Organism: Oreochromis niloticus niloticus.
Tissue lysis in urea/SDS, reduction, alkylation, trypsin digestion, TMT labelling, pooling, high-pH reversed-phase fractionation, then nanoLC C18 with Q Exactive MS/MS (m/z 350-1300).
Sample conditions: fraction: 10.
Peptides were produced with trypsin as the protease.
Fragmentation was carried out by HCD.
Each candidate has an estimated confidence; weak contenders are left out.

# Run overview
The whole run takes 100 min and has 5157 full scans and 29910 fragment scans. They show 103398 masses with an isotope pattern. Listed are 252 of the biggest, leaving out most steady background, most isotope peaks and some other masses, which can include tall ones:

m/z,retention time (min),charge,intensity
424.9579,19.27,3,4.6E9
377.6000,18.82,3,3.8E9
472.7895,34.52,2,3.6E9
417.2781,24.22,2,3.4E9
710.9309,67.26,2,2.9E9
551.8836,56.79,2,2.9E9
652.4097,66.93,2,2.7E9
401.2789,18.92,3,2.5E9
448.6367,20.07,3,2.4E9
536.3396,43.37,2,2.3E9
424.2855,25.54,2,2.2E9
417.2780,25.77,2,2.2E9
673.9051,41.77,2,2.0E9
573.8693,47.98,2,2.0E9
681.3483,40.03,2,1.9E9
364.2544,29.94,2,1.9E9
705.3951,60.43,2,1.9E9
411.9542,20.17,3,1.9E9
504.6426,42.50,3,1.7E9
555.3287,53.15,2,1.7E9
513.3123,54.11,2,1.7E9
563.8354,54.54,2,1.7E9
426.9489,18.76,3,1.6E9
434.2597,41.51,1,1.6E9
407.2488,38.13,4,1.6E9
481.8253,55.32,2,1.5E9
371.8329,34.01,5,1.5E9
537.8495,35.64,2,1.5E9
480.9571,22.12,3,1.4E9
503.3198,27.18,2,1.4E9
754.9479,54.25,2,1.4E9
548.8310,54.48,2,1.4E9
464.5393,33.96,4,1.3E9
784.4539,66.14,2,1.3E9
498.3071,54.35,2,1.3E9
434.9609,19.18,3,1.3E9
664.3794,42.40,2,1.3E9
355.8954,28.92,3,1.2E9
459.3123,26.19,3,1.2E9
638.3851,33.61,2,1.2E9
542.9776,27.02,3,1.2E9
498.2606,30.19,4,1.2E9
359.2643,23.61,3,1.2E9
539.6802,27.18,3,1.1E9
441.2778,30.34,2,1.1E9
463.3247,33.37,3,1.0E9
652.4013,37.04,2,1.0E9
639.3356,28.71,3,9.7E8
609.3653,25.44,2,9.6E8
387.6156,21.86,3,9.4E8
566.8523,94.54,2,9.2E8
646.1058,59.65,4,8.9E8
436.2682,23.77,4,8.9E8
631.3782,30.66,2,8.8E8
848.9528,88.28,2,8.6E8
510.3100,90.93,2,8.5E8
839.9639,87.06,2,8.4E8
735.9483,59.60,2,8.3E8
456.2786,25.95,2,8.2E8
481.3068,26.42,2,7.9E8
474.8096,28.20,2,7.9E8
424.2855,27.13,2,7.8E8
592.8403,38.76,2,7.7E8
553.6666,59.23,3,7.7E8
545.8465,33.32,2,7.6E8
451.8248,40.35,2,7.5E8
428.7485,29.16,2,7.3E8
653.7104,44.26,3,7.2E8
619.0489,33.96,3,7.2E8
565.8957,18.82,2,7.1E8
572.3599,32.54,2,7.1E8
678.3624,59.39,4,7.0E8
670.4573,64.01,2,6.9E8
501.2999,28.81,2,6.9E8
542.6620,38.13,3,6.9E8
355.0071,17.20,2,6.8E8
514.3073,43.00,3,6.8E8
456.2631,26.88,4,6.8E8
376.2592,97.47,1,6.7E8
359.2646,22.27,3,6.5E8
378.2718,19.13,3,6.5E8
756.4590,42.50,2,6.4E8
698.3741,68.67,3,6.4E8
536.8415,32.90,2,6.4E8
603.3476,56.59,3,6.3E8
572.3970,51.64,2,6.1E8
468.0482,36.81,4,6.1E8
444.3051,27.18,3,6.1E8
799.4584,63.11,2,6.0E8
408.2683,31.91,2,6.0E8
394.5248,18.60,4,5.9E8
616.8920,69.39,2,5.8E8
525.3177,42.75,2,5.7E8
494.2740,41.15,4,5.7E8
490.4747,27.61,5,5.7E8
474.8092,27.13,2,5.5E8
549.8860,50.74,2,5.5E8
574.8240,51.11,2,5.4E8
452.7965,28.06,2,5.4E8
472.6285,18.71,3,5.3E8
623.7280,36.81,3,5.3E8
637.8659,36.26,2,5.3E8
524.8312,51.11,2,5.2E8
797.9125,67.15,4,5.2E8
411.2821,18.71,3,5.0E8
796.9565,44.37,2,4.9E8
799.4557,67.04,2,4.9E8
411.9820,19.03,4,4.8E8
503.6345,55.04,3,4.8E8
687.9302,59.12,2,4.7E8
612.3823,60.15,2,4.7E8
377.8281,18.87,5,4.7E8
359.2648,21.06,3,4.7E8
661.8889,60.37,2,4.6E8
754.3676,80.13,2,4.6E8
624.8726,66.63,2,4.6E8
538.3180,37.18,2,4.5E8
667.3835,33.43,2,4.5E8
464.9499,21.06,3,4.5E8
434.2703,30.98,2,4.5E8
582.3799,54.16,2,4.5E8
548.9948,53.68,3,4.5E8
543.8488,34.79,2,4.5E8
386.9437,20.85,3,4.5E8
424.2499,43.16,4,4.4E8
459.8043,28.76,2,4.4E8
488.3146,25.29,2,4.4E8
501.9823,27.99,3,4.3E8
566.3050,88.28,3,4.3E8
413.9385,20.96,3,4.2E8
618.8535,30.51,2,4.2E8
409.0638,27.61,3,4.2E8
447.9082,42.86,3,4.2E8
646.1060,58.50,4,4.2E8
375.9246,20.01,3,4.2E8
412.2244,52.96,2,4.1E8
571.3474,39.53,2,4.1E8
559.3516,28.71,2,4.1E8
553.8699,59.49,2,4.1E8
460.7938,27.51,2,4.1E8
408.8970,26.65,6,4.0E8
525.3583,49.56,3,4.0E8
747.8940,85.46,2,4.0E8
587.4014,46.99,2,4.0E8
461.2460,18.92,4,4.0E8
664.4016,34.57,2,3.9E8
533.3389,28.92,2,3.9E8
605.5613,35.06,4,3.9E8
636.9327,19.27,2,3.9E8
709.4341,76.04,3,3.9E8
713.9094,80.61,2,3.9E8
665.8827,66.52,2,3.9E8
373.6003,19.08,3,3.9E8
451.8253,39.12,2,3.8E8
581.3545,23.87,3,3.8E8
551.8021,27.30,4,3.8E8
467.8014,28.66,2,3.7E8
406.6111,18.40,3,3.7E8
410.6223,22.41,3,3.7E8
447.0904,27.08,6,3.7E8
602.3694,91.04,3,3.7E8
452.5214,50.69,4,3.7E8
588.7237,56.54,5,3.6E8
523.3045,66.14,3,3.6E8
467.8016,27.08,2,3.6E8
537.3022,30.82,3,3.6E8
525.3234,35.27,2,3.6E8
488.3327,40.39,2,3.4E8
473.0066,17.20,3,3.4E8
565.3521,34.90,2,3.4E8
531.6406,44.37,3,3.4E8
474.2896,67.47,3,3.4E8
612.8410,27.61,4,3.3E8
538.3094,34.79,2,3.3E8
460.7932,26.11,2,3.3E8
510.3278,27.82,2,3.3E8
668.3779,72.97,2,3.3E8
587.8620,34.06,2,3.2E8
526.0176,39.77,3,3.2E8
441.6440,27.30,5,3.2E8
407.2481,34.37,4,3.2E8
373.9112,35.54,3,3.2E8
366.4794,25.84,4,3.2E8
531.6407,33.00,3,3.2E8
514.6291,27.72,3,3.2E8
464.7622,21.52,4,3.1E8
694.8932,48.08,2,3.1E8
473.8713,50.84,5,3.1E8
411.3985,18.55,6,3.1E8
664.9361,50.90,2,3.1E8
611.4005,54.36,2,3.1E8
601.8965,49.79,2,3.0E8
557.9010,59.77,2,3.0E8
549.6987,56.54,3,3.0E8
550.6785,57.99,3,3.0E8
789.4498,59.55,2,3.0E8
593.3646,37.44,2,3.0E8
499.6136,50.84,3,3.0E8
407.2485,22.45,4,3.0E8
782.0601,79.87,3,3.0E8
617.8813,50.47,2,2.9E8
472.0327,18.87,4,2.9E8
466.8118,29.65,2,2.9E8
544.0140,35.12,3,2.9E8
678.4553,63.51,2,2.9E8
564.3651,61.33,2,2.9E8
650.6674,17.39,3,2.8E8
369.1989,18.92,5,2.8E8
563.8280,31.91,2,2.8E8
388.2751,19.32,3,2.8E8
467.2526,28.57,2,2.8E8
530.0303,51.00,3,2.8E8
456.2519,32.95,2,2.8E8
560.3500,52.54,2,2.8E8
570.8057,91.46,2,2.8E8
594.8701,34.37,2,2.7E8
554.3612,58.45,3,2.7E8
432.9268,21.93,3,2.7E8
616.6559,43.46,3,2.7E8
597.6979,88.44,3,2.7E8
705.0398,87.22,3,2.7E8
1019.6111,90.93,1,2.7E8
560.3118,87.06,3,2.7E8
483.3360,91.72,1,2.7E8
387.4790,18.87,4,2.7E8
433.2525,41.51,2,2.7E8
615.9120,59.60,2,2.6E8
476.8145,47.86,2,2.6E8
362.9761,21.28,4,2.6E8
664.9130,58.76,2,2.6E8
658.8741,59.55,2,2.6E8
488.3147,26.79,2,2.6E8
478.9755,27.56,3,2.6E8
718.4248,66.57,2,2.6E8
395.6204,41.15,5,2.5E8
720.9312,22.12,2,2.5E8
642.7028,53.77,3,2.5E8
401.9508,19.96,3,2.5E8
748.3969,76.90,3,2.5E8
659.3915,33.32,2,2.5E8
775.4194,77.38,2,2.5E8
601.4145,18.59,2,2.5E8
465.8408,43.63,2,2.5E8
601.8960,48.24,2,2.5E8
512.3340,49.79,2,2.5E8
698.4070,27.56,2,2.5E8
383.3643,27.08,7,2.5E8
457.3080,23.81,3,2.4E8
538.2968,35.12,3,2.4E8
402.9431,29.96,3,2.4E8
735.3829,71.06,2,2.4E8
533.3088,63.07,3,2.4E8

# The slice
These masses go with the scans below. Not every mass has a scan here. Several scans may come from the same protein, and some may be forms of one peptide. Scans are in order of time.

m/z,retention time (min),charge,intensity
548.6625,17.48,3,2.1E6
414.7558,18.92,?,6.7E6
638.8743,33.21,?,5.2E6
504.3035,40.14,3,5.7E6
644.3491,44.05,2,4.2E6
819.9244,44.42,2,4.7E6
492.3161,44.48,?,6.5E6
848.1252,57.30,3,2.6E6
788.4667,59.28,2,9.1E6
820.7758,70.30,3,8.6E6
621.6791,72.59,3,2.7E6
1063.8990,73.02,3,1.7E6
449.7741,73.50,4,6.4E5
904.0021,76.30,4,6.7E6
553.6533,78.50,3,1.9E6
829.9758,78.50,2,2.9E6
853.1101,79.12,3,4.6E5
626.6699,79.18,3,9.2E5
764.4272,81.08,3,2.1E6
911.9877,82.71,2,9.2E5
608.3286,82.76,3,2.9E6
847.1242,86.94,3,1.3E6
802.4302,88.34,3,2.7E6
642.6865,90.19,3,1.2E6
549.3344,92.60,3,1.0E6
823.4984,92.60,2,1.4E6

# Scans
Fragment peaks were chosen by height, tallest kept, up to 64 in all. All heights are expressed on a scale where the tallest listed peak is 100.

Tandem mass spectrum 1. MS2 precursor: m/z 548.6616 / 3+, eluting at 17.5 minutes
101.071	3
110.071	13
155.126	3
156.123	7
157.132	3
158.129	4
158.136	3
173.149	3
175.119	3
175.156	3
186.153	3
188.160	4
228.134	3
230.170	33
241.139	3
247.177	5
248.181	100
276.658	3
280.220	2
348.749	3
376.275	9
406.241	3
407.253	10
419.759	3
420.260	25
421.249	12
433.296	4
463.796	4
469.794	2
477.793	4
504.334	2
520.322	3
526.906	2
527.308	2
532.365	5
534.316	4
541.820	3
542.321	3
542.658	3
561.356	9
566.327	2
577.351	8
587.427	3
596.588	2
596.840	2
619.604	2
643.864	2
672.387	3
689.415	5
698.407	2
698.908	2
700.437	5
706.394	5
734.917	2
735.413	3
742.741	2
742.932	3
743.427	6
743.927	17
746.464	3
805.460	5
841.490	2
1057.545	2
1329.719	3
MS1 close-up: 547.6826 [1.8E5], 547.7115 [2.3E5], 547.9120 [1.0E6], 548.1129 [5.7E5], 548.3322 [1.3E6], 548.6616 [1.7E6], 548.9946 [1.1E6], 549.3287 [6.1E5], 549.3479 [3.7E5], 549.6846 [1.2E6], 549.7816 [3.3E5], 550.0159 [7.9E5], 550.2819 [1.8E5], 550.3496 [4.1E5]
Assignments:
110.071: imm(H)
230.170: cleaved tag
376.275: y1
420.260: b3^2+
433.296: y2
469.794: b4^2+
534.316: b5^2+
542.658: p-H2O^3+
577.351: y4
587.427: b1
706.394: y5
805.460: y6
1057.545: y8
Peptide: [TMT6plex]-K[TMT6plex]HDVEGSGK[TMT6plex] 99%
Protein: Spectrin beta chain (SPTB, A0A669F657)

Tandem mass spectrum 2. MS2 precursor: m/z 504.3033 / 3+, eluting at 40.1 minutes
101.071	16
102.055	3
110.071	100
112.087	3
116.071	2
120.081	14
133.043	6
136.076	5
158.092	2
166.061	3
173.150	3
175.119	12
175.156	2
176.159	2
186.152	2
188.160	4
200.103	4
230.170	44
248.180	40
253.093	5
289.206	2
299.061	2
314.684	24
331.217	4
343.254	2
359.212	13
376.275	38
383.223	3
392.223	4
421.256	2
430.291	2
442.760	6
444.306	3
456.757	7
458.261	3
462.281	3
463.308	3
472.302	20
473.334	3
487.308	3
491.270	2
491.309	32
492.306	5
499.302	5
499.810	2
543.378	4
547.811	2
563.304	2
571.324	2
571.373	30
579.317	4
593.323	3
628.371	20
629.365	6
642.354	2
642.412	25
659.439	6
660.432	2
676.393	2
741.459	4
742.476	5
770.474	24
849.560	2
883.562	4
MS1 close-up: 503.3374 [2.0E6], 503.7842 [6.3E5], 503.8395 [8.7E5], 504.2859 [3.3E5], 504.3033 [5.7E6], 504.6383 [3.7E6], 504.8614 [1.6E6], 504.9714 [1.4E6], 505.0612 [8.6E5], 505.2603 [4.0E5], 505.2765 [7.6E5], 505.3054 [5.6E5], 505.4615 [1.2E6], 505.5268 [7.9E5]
Assignments:
101.071: imm(Q)
102.055: imm(E)
110.071: imm(H)
314.684: y3^2+
331.217: a1
359.212: b1
376.275: y1
444.306: a2
472.302: b2
491.309: y2
543.378: a3
571.373: b3
628.371: y3
642.412: b4
741.459: y4
742.476: a5
770.474: b5
883.562: b6
Peptide: [TMT6plex]-ELVAQIHDK[TMT6plex] 99%
Protein: Spectrin beta chain (SPTB, A0A669F657)

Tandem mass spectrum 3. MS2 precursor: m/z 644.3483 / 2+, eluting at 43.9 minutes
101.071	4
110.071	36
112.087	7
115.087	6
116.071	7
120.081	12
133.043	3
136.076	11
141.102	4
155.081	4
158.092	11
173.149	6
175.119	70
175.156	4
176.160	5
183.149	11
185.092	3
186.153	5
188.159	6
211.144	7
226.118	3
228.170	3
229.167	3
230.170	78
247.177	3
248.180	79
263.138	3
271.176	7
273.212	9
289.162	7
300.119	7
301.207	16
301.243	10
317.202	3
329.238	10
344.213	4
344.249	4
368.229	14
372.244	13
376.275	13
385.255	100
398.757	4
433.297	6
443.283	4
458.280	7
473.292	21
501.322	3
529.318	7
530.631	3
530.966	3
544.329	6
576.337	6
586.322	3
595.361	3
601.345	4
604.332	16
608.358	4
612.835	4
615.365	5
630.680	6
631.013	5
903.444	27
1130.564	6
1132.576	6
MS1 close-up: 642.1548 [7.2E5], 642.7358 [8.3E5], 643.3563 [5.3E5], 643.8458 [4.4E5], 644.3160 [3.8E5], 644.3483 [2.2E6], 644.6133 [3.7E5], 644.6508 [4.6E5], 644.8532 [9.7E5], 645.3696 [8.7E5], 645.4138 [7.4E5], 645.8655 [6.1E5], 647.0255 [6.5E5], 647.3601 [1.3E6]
Assignments:
112.087: imm(R-NH3)
158.092: y1-NH3
175.119: y1
183.149: int(PL-CO)
185.092: int(PS)
211.144: int(PL)
230.170: cleaved tag
271.176: y2-NH3
273.212: a1
300.119: int(PSD)
301.207: b1
344.249: a2
368.229: y3-NH3
372.244: b2
385.255: y3
473.292: b3
576.337: a4
586.322: b4-H2O
604.332: b4
903.444: b7
Peptide: [TMT6plex]-AATMPSDPLR 75%
Protein: Spectrin beta chain (SPTB, A0A669F657), if the peptide is right

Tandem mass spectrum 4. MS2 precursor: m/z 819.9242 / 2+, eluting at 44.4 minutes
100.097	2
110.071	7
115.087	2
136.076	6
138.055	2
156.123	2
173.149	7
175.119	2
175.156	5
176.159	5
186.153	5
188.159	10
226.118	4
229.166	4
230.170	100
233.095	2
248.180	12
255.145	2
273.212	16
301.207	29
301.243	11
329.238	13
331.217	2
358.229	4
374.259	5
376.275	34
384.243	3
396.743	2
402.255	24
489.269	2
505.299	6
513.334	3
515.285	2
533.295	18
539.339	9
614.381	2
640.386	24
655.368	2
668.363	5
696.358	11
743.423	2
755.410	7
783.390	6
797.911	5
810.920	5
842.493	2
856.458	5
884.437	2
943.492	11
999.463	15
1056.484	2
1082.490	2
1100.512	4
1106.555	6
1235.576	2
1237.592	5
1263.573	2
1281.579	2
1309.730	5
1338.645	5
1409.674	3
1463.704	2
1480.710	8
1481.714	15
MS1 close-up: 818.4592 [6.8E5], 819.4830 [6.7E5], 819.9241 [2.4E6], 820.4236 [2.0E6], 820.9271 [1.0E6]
Assignments:
136.076: imm(Y)
230.170: cleaved tag
233.095: int(TM)
273.212: a1
301.207: b1
374.259: a2
376.275: y1
384.243: b2-H2O
402.255: b2
505.299: a3
515.285: b3-H2O
533.295: b3
539.339: y2
640.386: y3
668.363: a4
696.358: b4
755.410: y4
783.390: b5
810.920: p-H2O^2+
856.458: y5
884.437: b6
943.492: y6
999.463: b7
1100.512: b8
1106.555: y7
1235.576: a9
1237.592: y8
1263.573: b9
1338.645: y9
Peptide: [TMT6plex]-ATMYSTDTYK[TMT6plex] 99%
Protein: Glutathione S-transferase omega (GSTO1, A0A669DBR6)

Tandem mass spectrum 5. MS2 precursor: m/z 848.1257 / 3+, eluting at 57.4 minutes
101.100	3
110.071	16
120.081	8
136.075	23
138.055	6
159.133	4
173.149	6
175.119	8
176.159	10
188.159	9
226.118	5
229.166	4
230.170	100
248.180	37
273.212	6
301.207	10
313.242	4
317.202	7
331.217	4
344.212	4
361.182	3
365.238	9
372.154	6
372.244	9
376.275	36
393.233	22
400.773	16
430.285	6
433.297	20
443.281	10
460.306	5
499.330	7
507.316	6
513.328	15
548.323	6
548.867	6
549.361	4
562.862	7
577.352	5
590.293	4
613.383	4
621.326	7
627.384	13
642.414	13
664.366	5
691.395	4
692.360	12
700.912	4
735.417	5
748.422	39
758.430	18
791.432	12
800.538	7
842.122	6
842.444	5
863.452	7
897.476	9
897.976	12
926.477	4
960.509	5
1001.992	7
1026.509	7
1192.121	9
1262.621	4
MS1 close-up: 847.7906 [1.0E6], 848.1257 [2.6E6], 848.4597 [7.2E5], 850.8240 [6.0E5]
Assignments:
120.081: imm(F)
136.075: imm(Y)
230.170: cleaved tag
273.212: a1
301.207: b1
372.244: b2
376.275: y1
400.773: b4^2+
443.281: b3
507.316: y2
513.328: b6^2+
562.862: b7^2+
627.384: b8^2+
691.395: y4
700.912: b9^2+
748.422: y5
758.430: b10^2+
800.538: b4
842.122: p-NH3^3+
863.452: y6
897.476: b12^2+
897.976: b12^2+ isotope
1026.509: y7
Peptide: [TMT6plex]-AAAK[TMT6plex]PQVEFDYDGPSMK[TMT6plex] via the M+1 peak 99%
Protein: 4-aminobutyrate aminotransferase, mitochondrial (ABAT, I3K3X9)

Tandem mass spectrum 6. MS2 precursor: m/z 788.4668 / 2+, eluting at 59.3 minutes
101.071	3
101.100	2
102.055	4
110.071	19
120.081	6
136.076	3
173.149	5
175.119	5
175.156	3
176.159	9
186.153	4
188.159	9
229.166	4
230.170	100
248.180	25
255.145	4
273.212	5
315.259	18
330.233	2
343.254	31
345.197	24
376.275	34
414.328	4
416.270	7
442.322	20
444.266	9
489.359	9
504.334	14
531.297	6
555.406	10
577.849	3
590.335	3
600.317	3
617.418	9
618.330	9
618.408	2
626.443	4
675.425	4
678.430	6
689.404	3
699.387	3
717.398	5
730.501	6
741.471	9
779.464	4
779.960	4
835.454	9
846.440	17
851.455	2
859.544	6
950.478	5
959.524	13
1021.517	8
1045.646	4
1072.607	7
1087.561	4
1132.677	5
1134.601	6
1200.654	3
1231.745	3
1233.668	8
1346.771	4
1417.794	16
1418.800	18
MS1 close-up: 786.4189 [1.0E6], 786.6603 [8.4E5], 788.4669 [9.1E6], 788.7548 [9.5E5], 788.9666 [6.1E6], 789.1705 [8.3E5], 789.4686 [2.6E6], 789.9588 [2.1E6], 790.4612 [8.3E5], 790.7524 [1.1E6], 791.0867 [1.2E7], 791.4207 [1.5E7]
Assignments:
101.071: imm(Q)
102.055: imm(E)
230.170: cleaved tag
345.197: b1
376.275: y1
416.270: a2
444.266: b2
504.334: y2
531.297: b3
590.335: a4
600.317: b4-H2O
617.418: y3
618.330: b4
689.404: a5
699.387: b5-H2O
717.398: b5
730.501: y4
779.464: p-H2O^2+
779.960: p-NH3^2+
846.440: b6
859.544: y5
959.524: b7
1045.646: y7
1072.607: b8
1132.677: y8
1231.745: y9
Peptide: [TMT6plex]-DVSSVELLQK[TMT6plex] 99%
Protein: Spectrin beta chain (SPTB, A0A669F657)

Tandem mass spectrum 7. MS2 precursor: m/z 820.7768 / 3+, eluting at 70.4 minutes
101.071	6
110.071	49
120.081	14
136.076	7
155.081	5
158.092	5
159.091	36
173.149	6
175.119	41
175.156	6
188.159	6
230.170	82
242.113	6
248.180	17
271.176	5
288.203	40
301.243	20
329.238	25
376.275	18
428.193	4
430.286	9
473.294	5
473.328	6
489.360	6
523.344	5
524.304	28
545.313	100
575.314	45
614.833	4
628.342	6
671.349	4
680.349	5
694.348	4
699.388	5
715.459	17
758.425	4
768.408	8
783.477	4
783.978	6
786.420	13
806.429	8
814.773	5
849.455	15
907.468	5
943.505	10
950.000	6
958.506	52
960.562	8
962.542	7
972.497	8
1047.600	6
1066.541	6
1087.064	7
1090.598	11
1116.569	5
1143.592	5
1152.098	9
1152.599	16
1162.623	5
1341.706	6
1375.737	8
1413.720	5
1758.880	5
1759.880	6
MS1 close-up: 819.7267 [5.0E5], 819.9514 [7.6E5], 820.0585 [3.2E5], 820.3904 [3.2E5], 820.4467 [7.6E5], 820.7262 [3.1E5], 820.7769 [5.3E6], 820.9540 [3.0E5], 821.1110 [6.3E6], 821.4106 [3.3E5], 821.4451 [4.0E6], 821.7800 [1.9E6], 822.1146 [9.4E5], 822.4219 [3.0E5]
Assignments:
101.071: imm(Q)
110.071: imm(H)
120.081: imm(F)
230.170: cleaved tag
376.275: y1
489.360: y2
694.348: b9^2+
715.459: y4
814.773: p-H2O^3+
849.455: b5
960.562: y7
962.542: b6
1090.598: b7
Peptide: [TMT6plex]-LETFELQHC[Carbamidomethyl]LGSTPELK[TMT6plex] 90%
Protein: Glutathione S-transferase omega (GSTO1, A0A669DBR6)

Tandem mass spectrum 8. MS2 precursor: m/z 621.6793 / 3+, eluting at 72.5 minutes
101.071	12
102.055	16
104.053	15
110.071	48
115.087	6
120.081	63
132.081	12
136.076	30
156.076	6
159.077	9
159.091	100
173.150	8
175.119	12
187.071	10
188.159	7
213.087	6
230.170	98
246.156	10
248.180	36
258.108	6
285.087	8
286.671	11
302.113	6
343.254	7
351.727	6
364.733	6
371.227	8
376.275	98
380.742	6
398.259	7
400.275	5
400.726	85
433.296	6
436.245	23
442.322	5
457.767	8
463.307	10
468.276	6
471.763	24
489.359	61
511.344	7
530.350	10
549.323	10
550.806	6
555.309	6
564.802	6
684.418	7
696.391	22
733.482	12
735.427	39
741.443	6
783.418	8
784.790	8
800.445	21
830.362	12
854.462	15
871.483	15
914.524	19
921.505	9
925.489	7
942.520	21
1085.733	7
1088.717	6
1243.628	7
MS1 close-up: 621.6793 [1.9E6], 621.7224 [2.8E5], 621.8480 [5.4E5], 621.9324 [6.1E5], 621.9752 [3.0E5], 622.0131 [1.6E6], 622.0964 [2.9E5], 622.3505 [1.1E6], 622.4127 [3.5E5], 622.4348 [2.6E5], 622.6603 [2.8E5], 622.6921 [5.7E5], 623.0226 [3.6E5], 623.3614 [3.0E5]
Assignments:
102.055: imm(E)
104.053: imm(M)
159.077: int(GE-CO)
159.091: imm(W)
187.071: int(GE)
230.170: cleaved tag
258.108: int(DAA)
286.671: b3^2+
302.113: int(WD)
376.275: y1
400.726: b5^2+
436.245: b6^2+
471.763: b7^2+
489.359: y2
555.309: b3-NH3
564.802: b8^2+
735.427: y4
783.418: b5-NH3
800.445: b5
854.462: b6-NH3
871.483: b6
914.524: a7
921.505: y5
925.489: b7-NH3
942.520: b7
1243.628: b9
Peptide: [TMT6plex]-RGELDAAWDMLK[TMT6plex] 99%
Protein: Spectrin beta chain (SPTB, A0A669F657)

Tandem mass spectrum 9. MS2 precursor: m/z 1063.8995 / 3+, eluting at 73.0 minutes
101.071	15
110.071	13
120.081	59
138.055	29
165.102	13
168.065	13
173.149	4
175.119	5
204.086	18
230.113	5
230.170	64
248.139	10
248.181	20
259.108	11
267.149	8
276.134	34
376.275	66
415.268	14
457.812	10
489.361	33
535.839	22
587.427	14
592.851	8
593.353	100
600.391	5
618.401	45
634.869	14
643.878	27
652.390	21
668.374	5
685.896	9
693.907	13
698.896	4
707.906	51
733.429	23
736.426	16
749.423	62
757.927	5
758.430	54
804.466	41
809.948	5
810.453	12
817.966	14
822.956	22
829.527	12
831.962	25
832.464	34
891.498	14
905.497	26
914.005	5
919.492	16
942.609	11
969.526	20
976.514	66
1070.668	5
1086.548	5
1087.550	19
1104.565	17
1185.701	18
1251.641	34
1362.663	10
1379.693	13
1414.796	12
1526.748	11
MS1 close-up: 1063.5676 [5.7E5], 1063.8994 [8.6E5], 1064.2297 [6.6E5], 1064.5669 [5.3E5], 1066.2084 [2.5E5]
Assignments:
101.071: imm(Q)
120.081: imm(F)
230.113: int(TQ)
230.170: cleaved tag
248.139: int(FQ-CO)
276.134: int(FQ)
376.275: y1
415.268: b3^2+
489.361: y2
535.839: b5^2+
587.427: b1
593.353: b6^2+
600.391: y3-H2O
618.401: y3
634.869: b7-H2O^2+
643.878: b7^2+
698.896: b8-H2O^2+
707.906: b8^2+
733.429: y4
749.423: b9-H2O^2+
758.430: b9^2+
804.466: y5
822.956: b10-H2O^2+
829.527: b3
831.962: b10^2+
832.464: b10^2+ isotope
905.497: b11^2+
919.492: y6
942.609: b4
969.526: b12^2+
976.514: y7
1070.668: b5
1087.550: y8-NH3
1104.565: y8
1185.701: b6
1251.641: y9
1362.663: y10-NH3
1379.693: y10
1414.796: b8
Peptide: [TMT6plex]-K[TMT6plex]QNLQDTQTFFQFQGDADELK[TMT6plex] via the M+1 peak 99%
Protein: Spectrin beta chain (SPTB, A0A669F657)

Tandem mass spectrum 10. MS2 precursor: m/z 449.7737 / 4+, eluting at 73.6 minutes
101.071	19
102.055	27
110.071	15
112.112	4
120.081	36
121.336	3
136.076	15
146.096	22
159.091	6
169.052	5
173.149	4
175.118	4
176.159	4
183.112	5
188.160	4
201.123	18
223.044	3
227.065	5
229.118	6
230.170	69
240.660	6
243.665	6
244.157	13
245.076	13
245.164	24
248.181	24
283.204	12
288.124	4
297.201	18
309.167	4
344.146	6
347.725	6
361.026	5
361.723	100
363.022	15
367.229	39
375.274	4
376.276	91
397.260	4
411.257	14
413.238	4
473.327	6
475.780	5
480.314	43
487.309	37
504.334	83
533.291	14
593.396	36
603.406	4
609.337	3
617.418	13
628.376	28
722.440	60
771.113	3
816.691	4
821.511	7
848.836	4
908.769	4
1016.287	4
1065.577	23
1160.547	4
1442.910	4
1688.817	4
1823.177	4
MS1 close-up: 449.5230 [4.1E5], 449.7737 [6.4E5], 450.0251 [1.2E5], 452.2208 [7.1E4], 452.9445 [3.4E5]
Assignments:
101.071: imm(Q)
102.055: imm(E)
110.071: imm(H)
201.123: int(EV-CO)
227.065: int(ED-H2O)
229.118: int(EV)
230.170: cleaved tag
240.660: b2^2+
244.157: y2-NH3^2+
245.076: int(ED)
297.201: b3^2+
344.146: int(VED)
361.723: b4^2+
367.229: b1
376.276: y1
411.257: b5^2+
475.780: b6^2+
480.314: b2
487.309: y2-NH3
504.334: y2
533.291: b7^2+
593.396: b3
617.418: y3
722.440: b4
821.511: b5
1065.577: b7
Peptide: [TMT6plex]-HLLEVEDLLQK[TMT6plex] via the M+1 peak 99%
Protein: Spectrin beta chain (SPTB, A0A669F657)

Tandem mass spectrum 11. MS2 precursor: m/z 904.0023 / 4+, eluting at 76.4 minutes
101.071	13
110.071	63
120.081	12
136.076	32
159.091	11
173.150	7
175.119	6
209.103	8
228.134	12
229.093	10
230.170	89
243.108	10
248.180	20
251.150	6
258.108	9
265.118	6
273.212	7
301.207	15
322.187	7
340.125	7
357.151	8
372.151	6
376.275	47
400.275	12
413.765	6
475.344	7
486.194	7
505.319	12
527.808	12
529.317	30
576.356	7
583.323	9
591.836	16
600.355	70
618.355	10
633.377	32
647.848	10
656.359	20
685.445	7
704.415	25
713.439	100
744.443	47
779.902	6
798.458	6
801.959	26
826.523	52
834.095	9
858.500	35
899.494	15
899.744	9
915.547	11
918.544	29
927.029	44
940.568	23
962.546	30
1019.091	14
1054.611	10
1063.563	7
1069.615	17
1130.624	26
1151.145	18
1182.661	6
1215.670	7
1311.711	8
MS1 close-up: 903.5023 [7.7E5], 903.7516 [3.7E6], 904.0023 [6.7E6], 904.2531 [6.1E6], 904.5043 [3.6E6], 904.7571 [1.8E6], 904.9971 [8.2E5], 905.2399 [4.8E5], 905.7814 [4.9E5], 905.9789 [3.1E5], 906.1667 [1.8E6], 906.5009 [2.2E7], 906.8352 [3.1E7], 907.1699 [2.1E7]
Assignments:
101.071: imm(Q)
110.071: imm(H)
136.076: imm(Y)
209.103: int(AH)
228.134: int(LN)
229.093: int(NN)
230.170: cleaved tag
243.108: int(NQ)
251.150: int(HI)
258.108: int(QE)
265.118: int(YT)
273.212: a1
301.207: b1
322.187: int(LAH)
357.151: int(NNQ)
372.151: int(NQE)
376.275: y1
400.275: b2
486.194: int(NNQE)
505.319: y2
529.317: b3
576.356: y3
600.355: b4
618.355: y13^3+
633.377: y4
685.445: a5
704.415: y5
713.439: b5
744.443: y10^2+
801.959: y11^2+
826.523: b6
858.500: y12^2+
899.494: p-NH3^4+
899.744: p-NH3^4+ isotope
918.544: y7
927.029: y13^2+
940.568: b7
962.546: y14^2+
1019.091: y15^2+
1054.611: b8
1069.615: y16^2+
1130.624: y9
1151.145: y17^2+
1182.661: b9
1215.670: y18^2+
1311.711: b10
Peptide: [TMT6plex]-AVEAILNNQEYTLAHIDK[TMT6plex]PDTLAGAEK[TMT6plex] via the M+1 peak 99%
Protein: Spectrin beta chain (SPTB, A0A669F657)

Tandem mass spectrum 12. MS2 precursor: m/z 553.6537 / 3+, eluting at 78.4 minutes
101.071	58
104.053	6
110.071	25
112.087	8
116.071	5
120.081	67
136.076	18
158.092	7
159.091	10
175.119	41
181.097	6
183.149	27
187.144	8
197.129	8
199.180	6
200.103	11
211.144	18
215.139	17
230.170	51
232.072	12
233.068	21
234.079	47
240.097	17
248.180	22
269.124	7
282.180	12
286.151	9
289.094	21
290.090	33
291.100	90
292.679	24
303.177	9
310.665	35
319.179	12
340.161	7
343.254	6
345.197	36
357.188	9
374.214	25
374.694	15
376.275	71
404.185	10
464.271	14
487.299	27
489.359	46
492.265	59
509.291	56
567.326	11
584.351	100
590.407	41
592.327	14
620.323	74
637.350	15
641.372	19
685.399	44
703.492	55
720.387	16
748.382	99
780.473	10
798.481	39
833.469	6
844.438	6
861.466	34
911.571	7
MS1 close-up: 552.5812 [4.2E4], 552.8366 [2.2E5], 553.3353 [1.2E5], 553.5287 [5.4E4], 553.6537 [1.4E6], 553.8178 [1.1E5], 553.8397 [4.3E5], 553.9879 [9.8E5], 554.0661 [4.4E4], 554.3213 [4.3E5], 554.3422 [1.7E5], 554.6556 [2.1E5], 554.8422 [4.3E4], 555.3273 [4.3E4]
Assignments:
101.071: imm(Q)
112.087: imm(R-NH3)
120.081: imm(F)
158.092: y1-NH3
175.119: y1
183.149: int(PL-CO)
187.144: int(LT-CO)
197.129: int(LT-H2O)
200.103: int(AQ)
211.144: int(PL)
215.139: int(LT)
230.170: cleaved tag
282.180: int(PLA)
286.151: y2-NH3
292.679: y5^2+
303.177: y2
345.197: b1
357.188: y3-NH3
374.214: y3
464.271: a2
487.299: y4
492.265: b2
567.326: y5-NH3
584.351: y5
592.327: a3
620.323: b3
685.399: y6
720.387: a4
748.382: b4
780.473: y7-H2O
798.481: y7
833.469: a5
844.438: b5-NH3
861.466: b5
911.571: y8
Peptide: [TMT6plex]-DFQQLLTPLAQR 99%
Protein: Spectrin beta chain (SPTB, A0A669F657)

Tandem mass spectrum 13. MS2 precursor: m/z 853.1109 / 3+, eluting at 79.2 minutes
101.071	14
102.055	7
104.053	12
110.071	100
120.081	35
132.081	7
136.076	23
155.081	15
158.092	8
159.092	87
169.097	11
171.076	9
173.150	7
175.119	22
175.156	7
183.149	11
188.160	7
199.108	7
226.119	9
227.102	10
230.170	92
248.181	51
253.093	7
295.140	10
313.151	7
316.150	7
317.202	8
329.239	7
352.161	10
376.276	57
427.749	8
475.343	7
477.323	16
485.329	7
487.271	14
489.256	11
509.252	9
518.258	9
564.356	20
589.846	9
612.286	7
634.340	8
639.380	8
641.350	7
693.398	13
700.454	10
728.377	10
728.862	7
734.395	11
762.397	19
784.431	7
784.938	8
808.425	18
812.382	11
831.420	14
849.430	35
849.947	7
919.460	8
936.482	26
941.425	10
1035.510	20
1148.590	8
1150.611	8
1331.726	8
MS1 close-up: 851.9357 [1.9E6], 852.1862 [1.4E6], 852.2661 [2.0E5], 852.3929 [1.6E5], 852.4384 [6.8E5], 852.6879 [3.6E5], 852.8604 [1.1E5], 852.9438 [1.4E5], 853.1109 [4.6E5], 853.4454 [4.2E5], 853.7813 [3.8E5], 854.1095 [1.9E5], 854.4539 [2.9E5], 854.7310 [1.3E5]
Assignments:
101.071: imm(Q)
102.055: imm(E)
120.081: imm(F)
159.092: imm(W)
230.170: cleaved tag
376.276: y1
477.323: y2
487.271: b2
564.356: y3
634.340: b3
693.398: y4
762.397: b4
808.425: y5
831.420: b5-H2O
849.430: b5
919.460: y6-NH3
936.482: y6
1035.510: b6
1148.590: b7
1150.611: y8
Peptide: [TMT6plex]-QEFQSWLSTATIQDESTK[TMT6plex] 99%
Protein: ArfGAP with RhoGAP domain, ankyrin repeat and PH domain 1 (ARAP1, I3KIW9)

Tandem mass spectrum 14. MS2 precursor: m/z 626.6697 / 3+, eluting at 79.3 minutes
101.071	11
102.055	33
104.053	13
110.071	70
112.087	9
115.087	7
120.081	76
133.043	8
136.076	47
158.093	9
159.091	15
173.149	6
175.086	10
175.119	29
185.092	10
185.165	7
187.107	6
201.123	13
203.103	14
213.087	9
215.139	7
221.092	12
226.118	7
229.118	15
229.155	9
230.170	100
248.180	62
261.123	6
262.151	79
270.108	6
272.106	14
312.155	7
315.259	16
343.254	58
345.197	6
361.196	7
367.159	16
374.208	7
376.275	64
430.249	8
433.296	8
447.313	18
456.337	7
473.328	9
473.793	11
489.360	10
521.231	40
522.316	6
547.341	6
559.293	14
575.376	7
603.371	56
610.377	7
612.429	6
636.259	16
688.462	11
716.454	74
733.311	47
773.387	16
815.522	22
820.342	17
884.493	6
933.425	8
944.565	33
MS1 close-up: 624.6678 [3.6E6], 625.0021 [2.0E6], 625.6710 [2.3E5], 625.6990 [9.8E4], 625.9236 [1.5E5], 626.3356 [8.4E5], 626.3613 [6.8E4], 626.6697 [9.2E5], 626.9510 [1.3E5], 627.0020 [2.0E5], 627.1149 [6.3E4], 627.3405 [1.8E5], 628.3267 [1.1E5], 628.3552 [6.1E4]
Assignments: no ion series assigned
Peptide: unassigned

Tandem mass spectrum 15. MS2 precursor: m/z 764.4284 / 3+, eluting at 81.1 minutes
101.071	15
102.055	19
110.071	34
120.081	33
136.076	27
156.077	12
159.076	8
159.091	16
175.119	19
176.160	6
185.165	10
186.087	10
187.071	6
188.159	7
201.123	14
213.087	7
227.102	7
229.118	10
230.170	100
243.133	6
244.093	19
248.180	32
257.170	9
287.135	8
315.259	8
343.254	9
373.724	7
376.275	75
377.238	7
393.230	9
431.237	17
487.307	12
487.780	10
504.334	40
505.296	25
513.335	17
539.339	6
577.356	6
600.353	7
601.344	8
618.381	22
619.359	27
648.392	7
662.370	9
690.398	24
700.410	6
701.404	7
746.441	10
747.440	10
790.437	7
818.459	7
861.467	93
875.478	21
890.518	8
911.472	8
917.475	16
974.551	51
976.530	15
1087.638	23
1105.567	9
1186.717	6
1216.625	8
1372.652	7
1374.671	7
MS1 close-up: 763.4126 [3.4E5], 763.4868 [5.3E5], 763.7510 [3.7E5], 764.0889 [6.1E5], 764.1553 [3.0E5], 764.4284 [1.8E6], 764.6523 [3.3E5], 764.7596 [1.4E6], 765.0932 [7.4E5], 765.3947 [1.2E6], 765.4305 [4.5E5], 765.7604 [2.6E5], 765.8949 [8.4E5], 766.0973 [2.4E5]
Assignments:
101.071: imm(Q)
102.055: imm(E)
120.081: imm(F)
159.076: int(TG)
186.087: int(GQ)
187.071: int(AD)
201.123: int(DI-CO)
229.118: int(DI)
230.170: cleaved tag
244.093: int(QD)
287.135: int(TGQ)
376.275: y1
377.238: b1
487.307: y2-NH3
504.334: y2
505.296: b2
618.381: b3
619.359: y3
690.398: y4
746.441: b4
818.459: y5
861.467: b5
875.478: y6
974.551: b6
976.530: y7
1087.638: b7
1105.567: y8
Peptide: [TMT6plex]-FQIQDIIVETGQADQK[TMT6plex] 99%
Protein: Spectrin beta chain (SPTB, A0A669F657)

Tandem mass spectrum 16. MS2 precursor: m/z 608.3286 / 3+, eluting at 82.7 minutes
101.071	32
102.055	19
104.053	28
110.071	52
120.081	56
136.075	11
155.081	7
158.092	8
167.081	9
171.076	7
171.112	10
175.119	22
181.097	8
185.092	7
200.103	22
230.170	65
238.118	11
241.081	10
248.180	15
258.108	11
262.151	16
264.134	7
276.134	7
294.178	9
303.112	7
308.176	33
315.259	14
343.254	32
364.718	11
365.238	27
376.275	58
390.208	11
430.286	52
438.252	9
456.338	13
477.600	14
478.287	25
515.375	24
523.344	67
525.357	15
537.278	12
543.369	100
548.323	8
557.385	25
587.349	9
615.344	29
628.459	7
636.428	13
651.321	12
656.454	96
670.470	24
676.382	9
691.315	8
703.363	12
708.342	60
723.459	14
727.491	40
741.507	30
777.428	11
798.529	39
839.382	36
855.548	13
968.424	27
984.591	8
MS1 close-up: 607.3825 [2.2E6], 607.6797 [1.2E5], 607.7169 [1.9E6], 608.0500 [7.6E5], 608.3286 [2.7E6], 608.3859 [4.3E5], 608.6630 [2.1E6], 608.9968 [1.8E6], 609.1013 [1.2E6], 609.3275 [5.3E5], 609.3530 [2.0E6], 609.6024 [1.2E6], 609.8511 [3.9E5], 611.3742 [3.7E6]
Assignments:
101.071: imm(Q)
102.055: imm(E)
104.053: imm(M)
120.081: imm(F)
158.092: y1-NH3
175.119: y1
200.103: int(AQ)
230.170: cleaved tag
258.108: int(QE)
262.151: y2
276.134: int(FQ)
303.112: int(MGN)
315.259: a1
343.254: b1
390.208: y3
430.286: b2
515.375: a3
525.357: b3-H2O
537.278: y4
543.369: b3
628.459: a4
651.321: y5
656.454: b4
691.315: y6-NH3
708.342: y6
727.491: b5
839.382: y7
855.548: b6
968.424: y8
984.591: b7
Peptide: [TMT6plex]-LSILAQEMGNFQSR 99%
Protein: Spectrin beta chain (SPTB, A0A669F657)

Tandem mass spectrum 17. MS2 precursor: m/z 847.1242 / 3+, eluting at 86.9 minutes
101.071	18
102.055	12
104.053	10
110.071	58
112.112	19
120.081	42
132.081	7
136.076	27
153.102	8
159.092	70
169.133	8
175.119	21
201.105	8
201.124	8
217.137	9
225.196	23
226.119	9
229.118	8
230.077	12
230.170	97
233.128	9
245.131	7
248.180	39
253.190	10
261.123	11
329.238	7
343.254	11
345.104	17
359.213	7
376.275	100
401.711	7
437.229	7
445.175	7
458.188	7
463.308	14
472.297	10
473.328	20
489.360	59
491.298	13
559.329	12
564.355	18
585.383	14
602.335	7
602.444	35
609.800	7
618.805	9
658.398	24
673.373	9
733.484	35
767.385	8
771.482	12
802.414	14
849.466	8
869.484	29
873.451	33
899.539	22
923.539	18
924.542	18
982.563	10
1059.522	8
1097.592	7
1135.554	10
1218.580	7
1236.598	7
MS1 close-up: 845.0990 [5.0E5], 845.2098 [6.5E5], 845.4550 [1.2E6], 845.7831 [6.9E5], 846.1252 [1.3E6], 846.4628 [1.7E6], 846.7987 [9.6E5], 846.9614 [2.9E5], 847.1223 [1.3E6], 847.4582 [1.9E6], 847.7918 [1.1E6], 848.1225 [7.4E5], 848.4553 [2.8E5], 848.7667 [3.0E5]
Assignments:
102.055: imm(E)
136.076: imm(Y)
159.092: imm(W)
230.170: cleaved tag
376.275: y1
463.308: y2
564.355: y3
602.335: b4
673.373: b5
802.414: b6
873.451: b7
923.539: y6
924.542: y6 isotope
1059.522: b8
Peptide: [TMT6plex]-DASVAEAWLIAQ[Deamidated]EPYVTSK[TMT6plex] via the M+2 peak 65%; else [TMT6plex]-DASVAEAWLIAQEPYVTSK[TMT6plex] via the M+3 peak 25%
The extra dalton could be deamidation or an isotope peak.
Protein: Spectrin beta chain (SPTB, A0A669F657)

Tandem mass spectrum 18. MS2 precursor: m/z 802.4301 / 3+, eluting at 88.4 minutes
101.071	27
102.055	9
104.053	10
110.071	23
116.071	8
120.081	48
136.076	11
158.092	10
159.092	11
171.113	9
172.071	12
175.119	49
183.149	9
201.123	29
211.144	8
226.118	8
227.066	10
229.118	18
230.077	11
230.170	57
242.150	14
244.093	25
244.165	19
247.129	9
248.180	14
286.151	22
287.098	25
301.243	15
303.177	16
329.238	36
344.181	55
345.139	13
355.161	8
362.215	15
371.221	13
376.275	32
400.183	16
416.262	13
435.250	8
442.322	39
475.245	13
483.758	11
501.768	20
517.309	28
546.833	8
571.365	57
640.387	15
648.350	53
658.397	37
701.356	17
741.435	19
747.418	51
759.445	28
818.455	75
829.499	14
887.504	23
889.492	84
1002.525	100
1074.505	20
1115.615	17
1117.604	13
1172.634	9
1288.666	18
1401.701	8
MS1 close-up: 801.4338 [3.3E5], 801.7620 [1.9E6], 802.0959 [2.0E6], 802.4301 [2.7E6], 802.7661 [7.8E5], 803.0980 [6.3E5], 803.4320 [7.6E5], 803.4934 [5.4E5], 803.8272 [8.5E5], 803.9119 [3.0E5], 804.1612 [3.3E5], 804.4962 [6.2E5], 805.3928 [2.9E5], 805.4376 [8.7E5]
Assignments:
101.071: imm(Q)
102.055: imm(E)
104.053: imm(M)
158.092: y1-NH3
171.113: int(LG)
172.071: int(GN)
175.119: y1
201.123: int(DL-CO)
229.118: int(DL)
230.077: int(ND)
230.170: cleaved tag
242.150: int(IQ)
244.093: int(QD)
286.151: y2-NH3
287.098: int(GND)
301.243: a1
303.177: y2
329.238: b1
345.139: int(TQD)
400.183: int(DLGN)
416.262: y3
442.322: b2
517.309: y4
571.365: b3
640.387: b4-H2O
648.350: y5
658.397: b4
741.435: b5-H2O
747.418: y6
759.445: b5
818.455: y7
887.504: b6
889.492: y8
1002.525: b7
1115.615: b8
1117.604: y10
1172.634: b9
1288.666: y12
1401.701: b11
Peptide: [TMT6plex]-VIESTQDLGNDLAAVMTIQR via the M+2 peak 99%
Protein: Spectrin beta chain (SPTB, A0A669F657)

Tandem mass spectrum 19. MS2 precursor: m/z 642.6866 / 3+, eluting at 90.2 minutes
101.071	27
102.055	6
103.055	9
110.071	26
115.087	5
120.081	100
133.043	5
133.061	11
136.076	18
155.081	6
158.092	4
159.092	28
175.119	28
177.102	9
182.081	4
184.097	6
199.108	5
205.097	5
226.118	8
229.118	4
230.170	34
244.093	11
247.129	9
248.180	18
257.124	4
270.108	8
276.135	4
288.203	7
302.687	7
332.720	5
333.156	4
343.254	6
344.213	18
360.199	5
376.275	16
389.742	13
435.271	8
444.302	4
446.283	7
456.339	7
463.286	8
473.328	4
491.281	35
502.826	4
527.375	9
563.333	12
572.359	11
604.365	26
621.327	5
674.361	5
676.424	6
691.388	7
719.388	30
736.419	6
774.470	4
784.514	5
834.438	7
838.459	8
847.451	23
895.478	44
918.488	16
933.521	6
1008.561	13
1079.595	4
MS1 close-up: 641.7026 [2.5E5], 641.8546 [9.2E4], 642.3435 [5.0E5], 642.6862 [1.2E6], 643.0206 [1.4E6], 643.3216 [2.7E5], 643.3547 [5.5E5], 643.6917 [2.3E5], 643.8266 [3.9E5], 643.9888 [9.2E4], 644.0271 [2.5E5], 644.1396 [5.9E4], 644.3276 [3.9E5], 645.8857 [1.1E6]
Assignments:
101.071: imm(Q)
120.081: imm(F)
158.092: y1-NH3
175.119: y1
177.102: int(GF-CO)
205.097: int(GF)
229.118: int(LD)
230.170: cleaved tag
244.093: int(DQ)
257.124: int(QQ)
276.135: int(FQ)
288.203: y2
333.156: int(GFQ)
344.213: b1
435.271: y3
463.286: a2
491.281: b2
563.333: y4
604.365: b3
674.361: y5-NH3
691.388: y5
719.388: b4
838.459: y6
847.451: b5
895.478: y7
918.488: b6
1008.561: y8
1079.595: y9
Peptide: [TMT6plex]-NFLDQALGFQQFLR 99%
Protein: Spectrin beta chain (SPTB, A0A669F657)

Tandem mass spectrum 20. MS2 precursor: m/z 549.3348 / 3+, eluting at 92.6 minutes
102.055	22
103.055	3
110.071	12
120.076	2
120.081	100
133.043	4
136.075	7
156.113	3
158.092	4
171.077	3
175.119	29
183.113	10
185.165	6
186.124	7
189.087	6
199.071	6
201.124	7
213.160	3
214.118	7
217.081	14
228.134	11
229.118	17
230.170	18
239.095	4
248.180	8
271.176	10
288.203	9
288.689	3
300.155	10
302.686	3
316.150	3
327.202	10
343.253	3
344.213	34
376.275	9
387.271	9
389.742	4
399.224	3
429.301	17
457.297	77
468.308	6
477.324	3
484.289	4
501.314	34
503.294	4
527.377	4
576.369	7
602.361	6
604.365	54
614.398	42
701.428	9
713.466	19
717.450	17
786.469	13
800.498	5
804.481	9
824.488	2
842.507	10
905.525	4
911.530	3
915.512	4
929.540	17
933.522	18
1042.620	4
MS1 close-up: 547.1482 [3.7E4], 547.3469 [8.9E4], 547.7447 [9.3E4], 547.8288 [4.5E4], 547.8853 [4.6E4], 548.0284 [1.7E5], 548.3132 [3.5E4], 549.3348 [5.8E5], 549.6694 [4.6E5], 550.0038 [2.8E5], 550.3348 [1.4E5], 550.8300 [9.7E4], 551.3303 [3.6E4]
Assignments:
102.055: imm(E)
120.081: imm(F)
158.092: y1-NH3
175.119: y1
183.113: int(LS-H2O)
185.165: int(VL-CO)
186.124: int(NV-CO)
189.087: int(SE-CO)
199.071: int(SE-H2O)
201.124: int(LS)
213.160: int(VL)
214.118: int(NV)
217.081: int(SE)
228.134: int(LN)
229.118: int(EV)
230.170: cleaved tag
271.176: y2-NH3
288.203: y2
316.150: int(SEV)
327.202: int(VLN)
344.213: b1
387.271: y3
429.301: a2
457.297: b2
484.289: y4-NH3
501.314: y4
576.369: a3
604.365: b3
614.398: y5
713.466: y6
717.450: b4
786.469: b5-H2O
804.481: b5
842.507: y7
905.525: a6
911.530: y8-H2O
915.512: b6-H2O
929.540: y8
933.522: b6
1042.620: y9
Peptide: [TMT6plex]-NLFLSEVLNVIR 99%
Protein: 4-aminobutyrate aminotransferase, mitochondrial (ABAT, I3K3X9)

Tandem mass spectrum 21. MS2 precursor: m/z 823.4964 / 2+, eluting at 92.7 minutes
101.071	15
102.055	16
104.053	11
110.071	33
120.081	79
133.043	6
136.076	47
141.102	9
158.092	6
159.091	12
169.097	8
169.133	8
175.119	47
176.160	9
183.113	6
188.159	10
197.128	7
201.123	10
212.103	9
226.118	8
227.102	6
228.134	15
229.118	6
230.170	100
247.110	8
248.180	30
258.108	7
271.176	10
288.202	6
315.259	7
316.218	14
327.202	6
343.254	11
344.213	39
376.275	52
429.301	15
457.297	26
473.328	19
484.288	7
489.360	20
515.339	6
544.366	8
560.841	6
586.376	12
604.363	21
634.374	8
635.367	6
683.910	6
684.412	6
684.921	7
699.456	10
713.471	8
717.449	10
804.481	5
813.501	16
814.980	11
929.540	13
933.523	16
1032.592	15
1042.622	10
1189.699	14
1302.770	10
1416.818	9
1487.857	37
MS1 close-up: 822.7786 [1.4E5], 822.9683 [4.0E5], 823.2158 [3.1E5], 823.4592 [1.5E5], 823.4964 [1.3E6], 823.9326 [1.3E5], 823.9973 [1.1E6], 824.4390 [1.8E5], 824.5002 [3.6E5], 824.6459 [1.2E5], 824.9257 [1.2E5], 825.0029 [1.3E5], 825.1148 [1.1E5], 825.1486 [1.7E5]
The same neutral mass as scan 20, in a different charge state and at about the same time. Shared peaks include that scan's b4, b5, b6, y1, y2, y6, y8 and y9.
Assignments:
102.055: imm(E)
120.081: imm(F)
158.092: y1-NH3
175.119: y1
230.170: cleaved tag
271.176: y2-NH3
288.202: y2
316.218: a1
327.202: int(VLN)
344.213: b1
429.301: a2
457.297: b2
484.288: y4-NH3
604.363: b3
713.471: y6
717.449: b4
804.481: b5
814.980: p-NH3^2+
929.540: y8
933.523: b6
1032.592: b7
1042.622: y9
1189.699: y10
1302.770: y11
Peptide: [TMT6plex]-NLFLSEVLNVIR 99%
Protein: 4-aminobutyrate aminotransferase, mitochondrial (ABAT, I3K3X9)

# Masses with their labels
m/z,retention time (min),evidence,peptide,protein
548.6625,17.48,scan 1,[TMT6plex]-K[TMT6plex]HDVEGSGK[TMT6plex],SPTB
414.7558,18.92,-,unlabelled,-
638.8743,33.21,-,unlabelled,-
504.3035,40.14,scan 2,[TMT6plex]-ELVAQIHDK[TMT6plex],SPTB
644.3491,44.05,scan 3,[TMT6plex]-AATMPSDPLR (uncertain),"SPTB, if the peptide is right"
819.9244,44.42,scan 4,[TMT6plex]-ATMYSTDTYK[TMT6plex],GSTO1
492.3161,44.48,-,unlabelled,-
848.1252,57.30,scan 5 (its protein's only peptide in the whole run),[TMT6plex]-AAAK[TMT6plex]PQVEFDYDGPSMK[TMT6plex] via the M+1 peak,ABAT (rests on one peptide)
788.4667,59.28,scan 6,[TMT6plex]-DVSSVELLQK[TMT6plex],SPTB
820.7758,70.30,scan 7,[TMT6plex]-LETFELQHC[Carbamidomethyl]LGSTPELK[TMT6plex],GSTO1
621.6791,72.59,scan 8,[TMT6plex]-RGELDAAWDMLK[TMT6plex],SPTB
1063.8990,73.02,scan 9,[TMT6plex]-K[TMT6plex]QNLQDTQTFFQFQGDADELK[TMT6plex] via the M+1 peak,SPTB
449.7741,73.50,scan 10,[TMT6plex]-HLLEVEDLLQK[TMT6plex] via the M+1 peak,SPTB
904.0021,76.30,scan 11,[TMT6plex]-AVEAILNNQEYTLAHIDK[TMT6plex]PDTLAGAEK[TMT6plex] via the M+1 peak,SPTB
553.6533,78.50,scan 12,[TMT6plex]-DFQQLLTPLAQR,SPTB
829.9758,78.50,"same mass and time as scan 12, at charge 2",[TMT6plex]-DFQQLLTPLAQR,SPTB
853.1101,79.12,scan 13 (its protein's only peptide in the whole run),[TMT6plex]-QEFQSWLSTATIQDESTK[TMT6plex],ARAP1 (rests on one peptide)
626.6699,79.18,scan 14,unlabelled,-
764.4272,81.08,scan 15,[TMT6plex]-FQIQDIIVETGQADQK[TMT6plex],SPTB
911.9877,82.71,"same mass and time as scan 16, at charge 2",[TMT6plex]-LSILAQEMGNFQSR,SPTB
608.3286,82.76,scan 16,[TMT6plex]-LSILAQEMGNFQSR,SPTB
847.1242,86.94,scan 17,[TMT6plex]-DASVAEAWLIAQ[Deamidated]EPYVTSK[TMT6plex] via the M+2 peak (uncertain),SPTB
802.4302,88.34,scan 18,[TMT6plex]-VIESTQDLGNDLAAVMTIQR via the M+2 peak,SPTB
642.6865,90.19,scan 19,[TMT6plex]-NFLDQALGFQQFLR,SPTB
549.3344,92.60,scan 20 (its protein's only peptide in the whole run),[TMT6plex]-NLFLSEVLNVIR,ABAT (rests on one peptide)
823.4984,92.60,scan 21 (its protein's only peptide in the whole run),[TMT6plex]-NLFLSEVLNVIR,ABAT (rests on one peptide)

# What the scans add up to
- Scans 1, 2, 6, 8, 9, 10, 11, 12, 15, 16, 17, 18 and 19: 13 peptides of Spectrin beta chain (SPTB, A0A669F657). These scans cover residues 157-172, 561-571, 738-758, 892-905, 978-997, 1038-1049, 1165-1178, 1182-1208, 1469-1480, 1822-1830, 1948-1957, 2031-2049 and 2207-2215 of its 2402 residues. Scan 3 may belong here too.
- Scans 4 and 7: 2 peptides of Glutathione S-transferase omega (GSTO1, A0A669DBR6). These scans cover residues 183-199 and 213-222 of its 239 residues.
- Scans 5, 20 and 21: 2 peptides of 4-aminobutyrate aminotransferase, mitochondrial (ABAT, I3K3X9). These scans cover residues 95-111 and 453-464 of its 564 residues.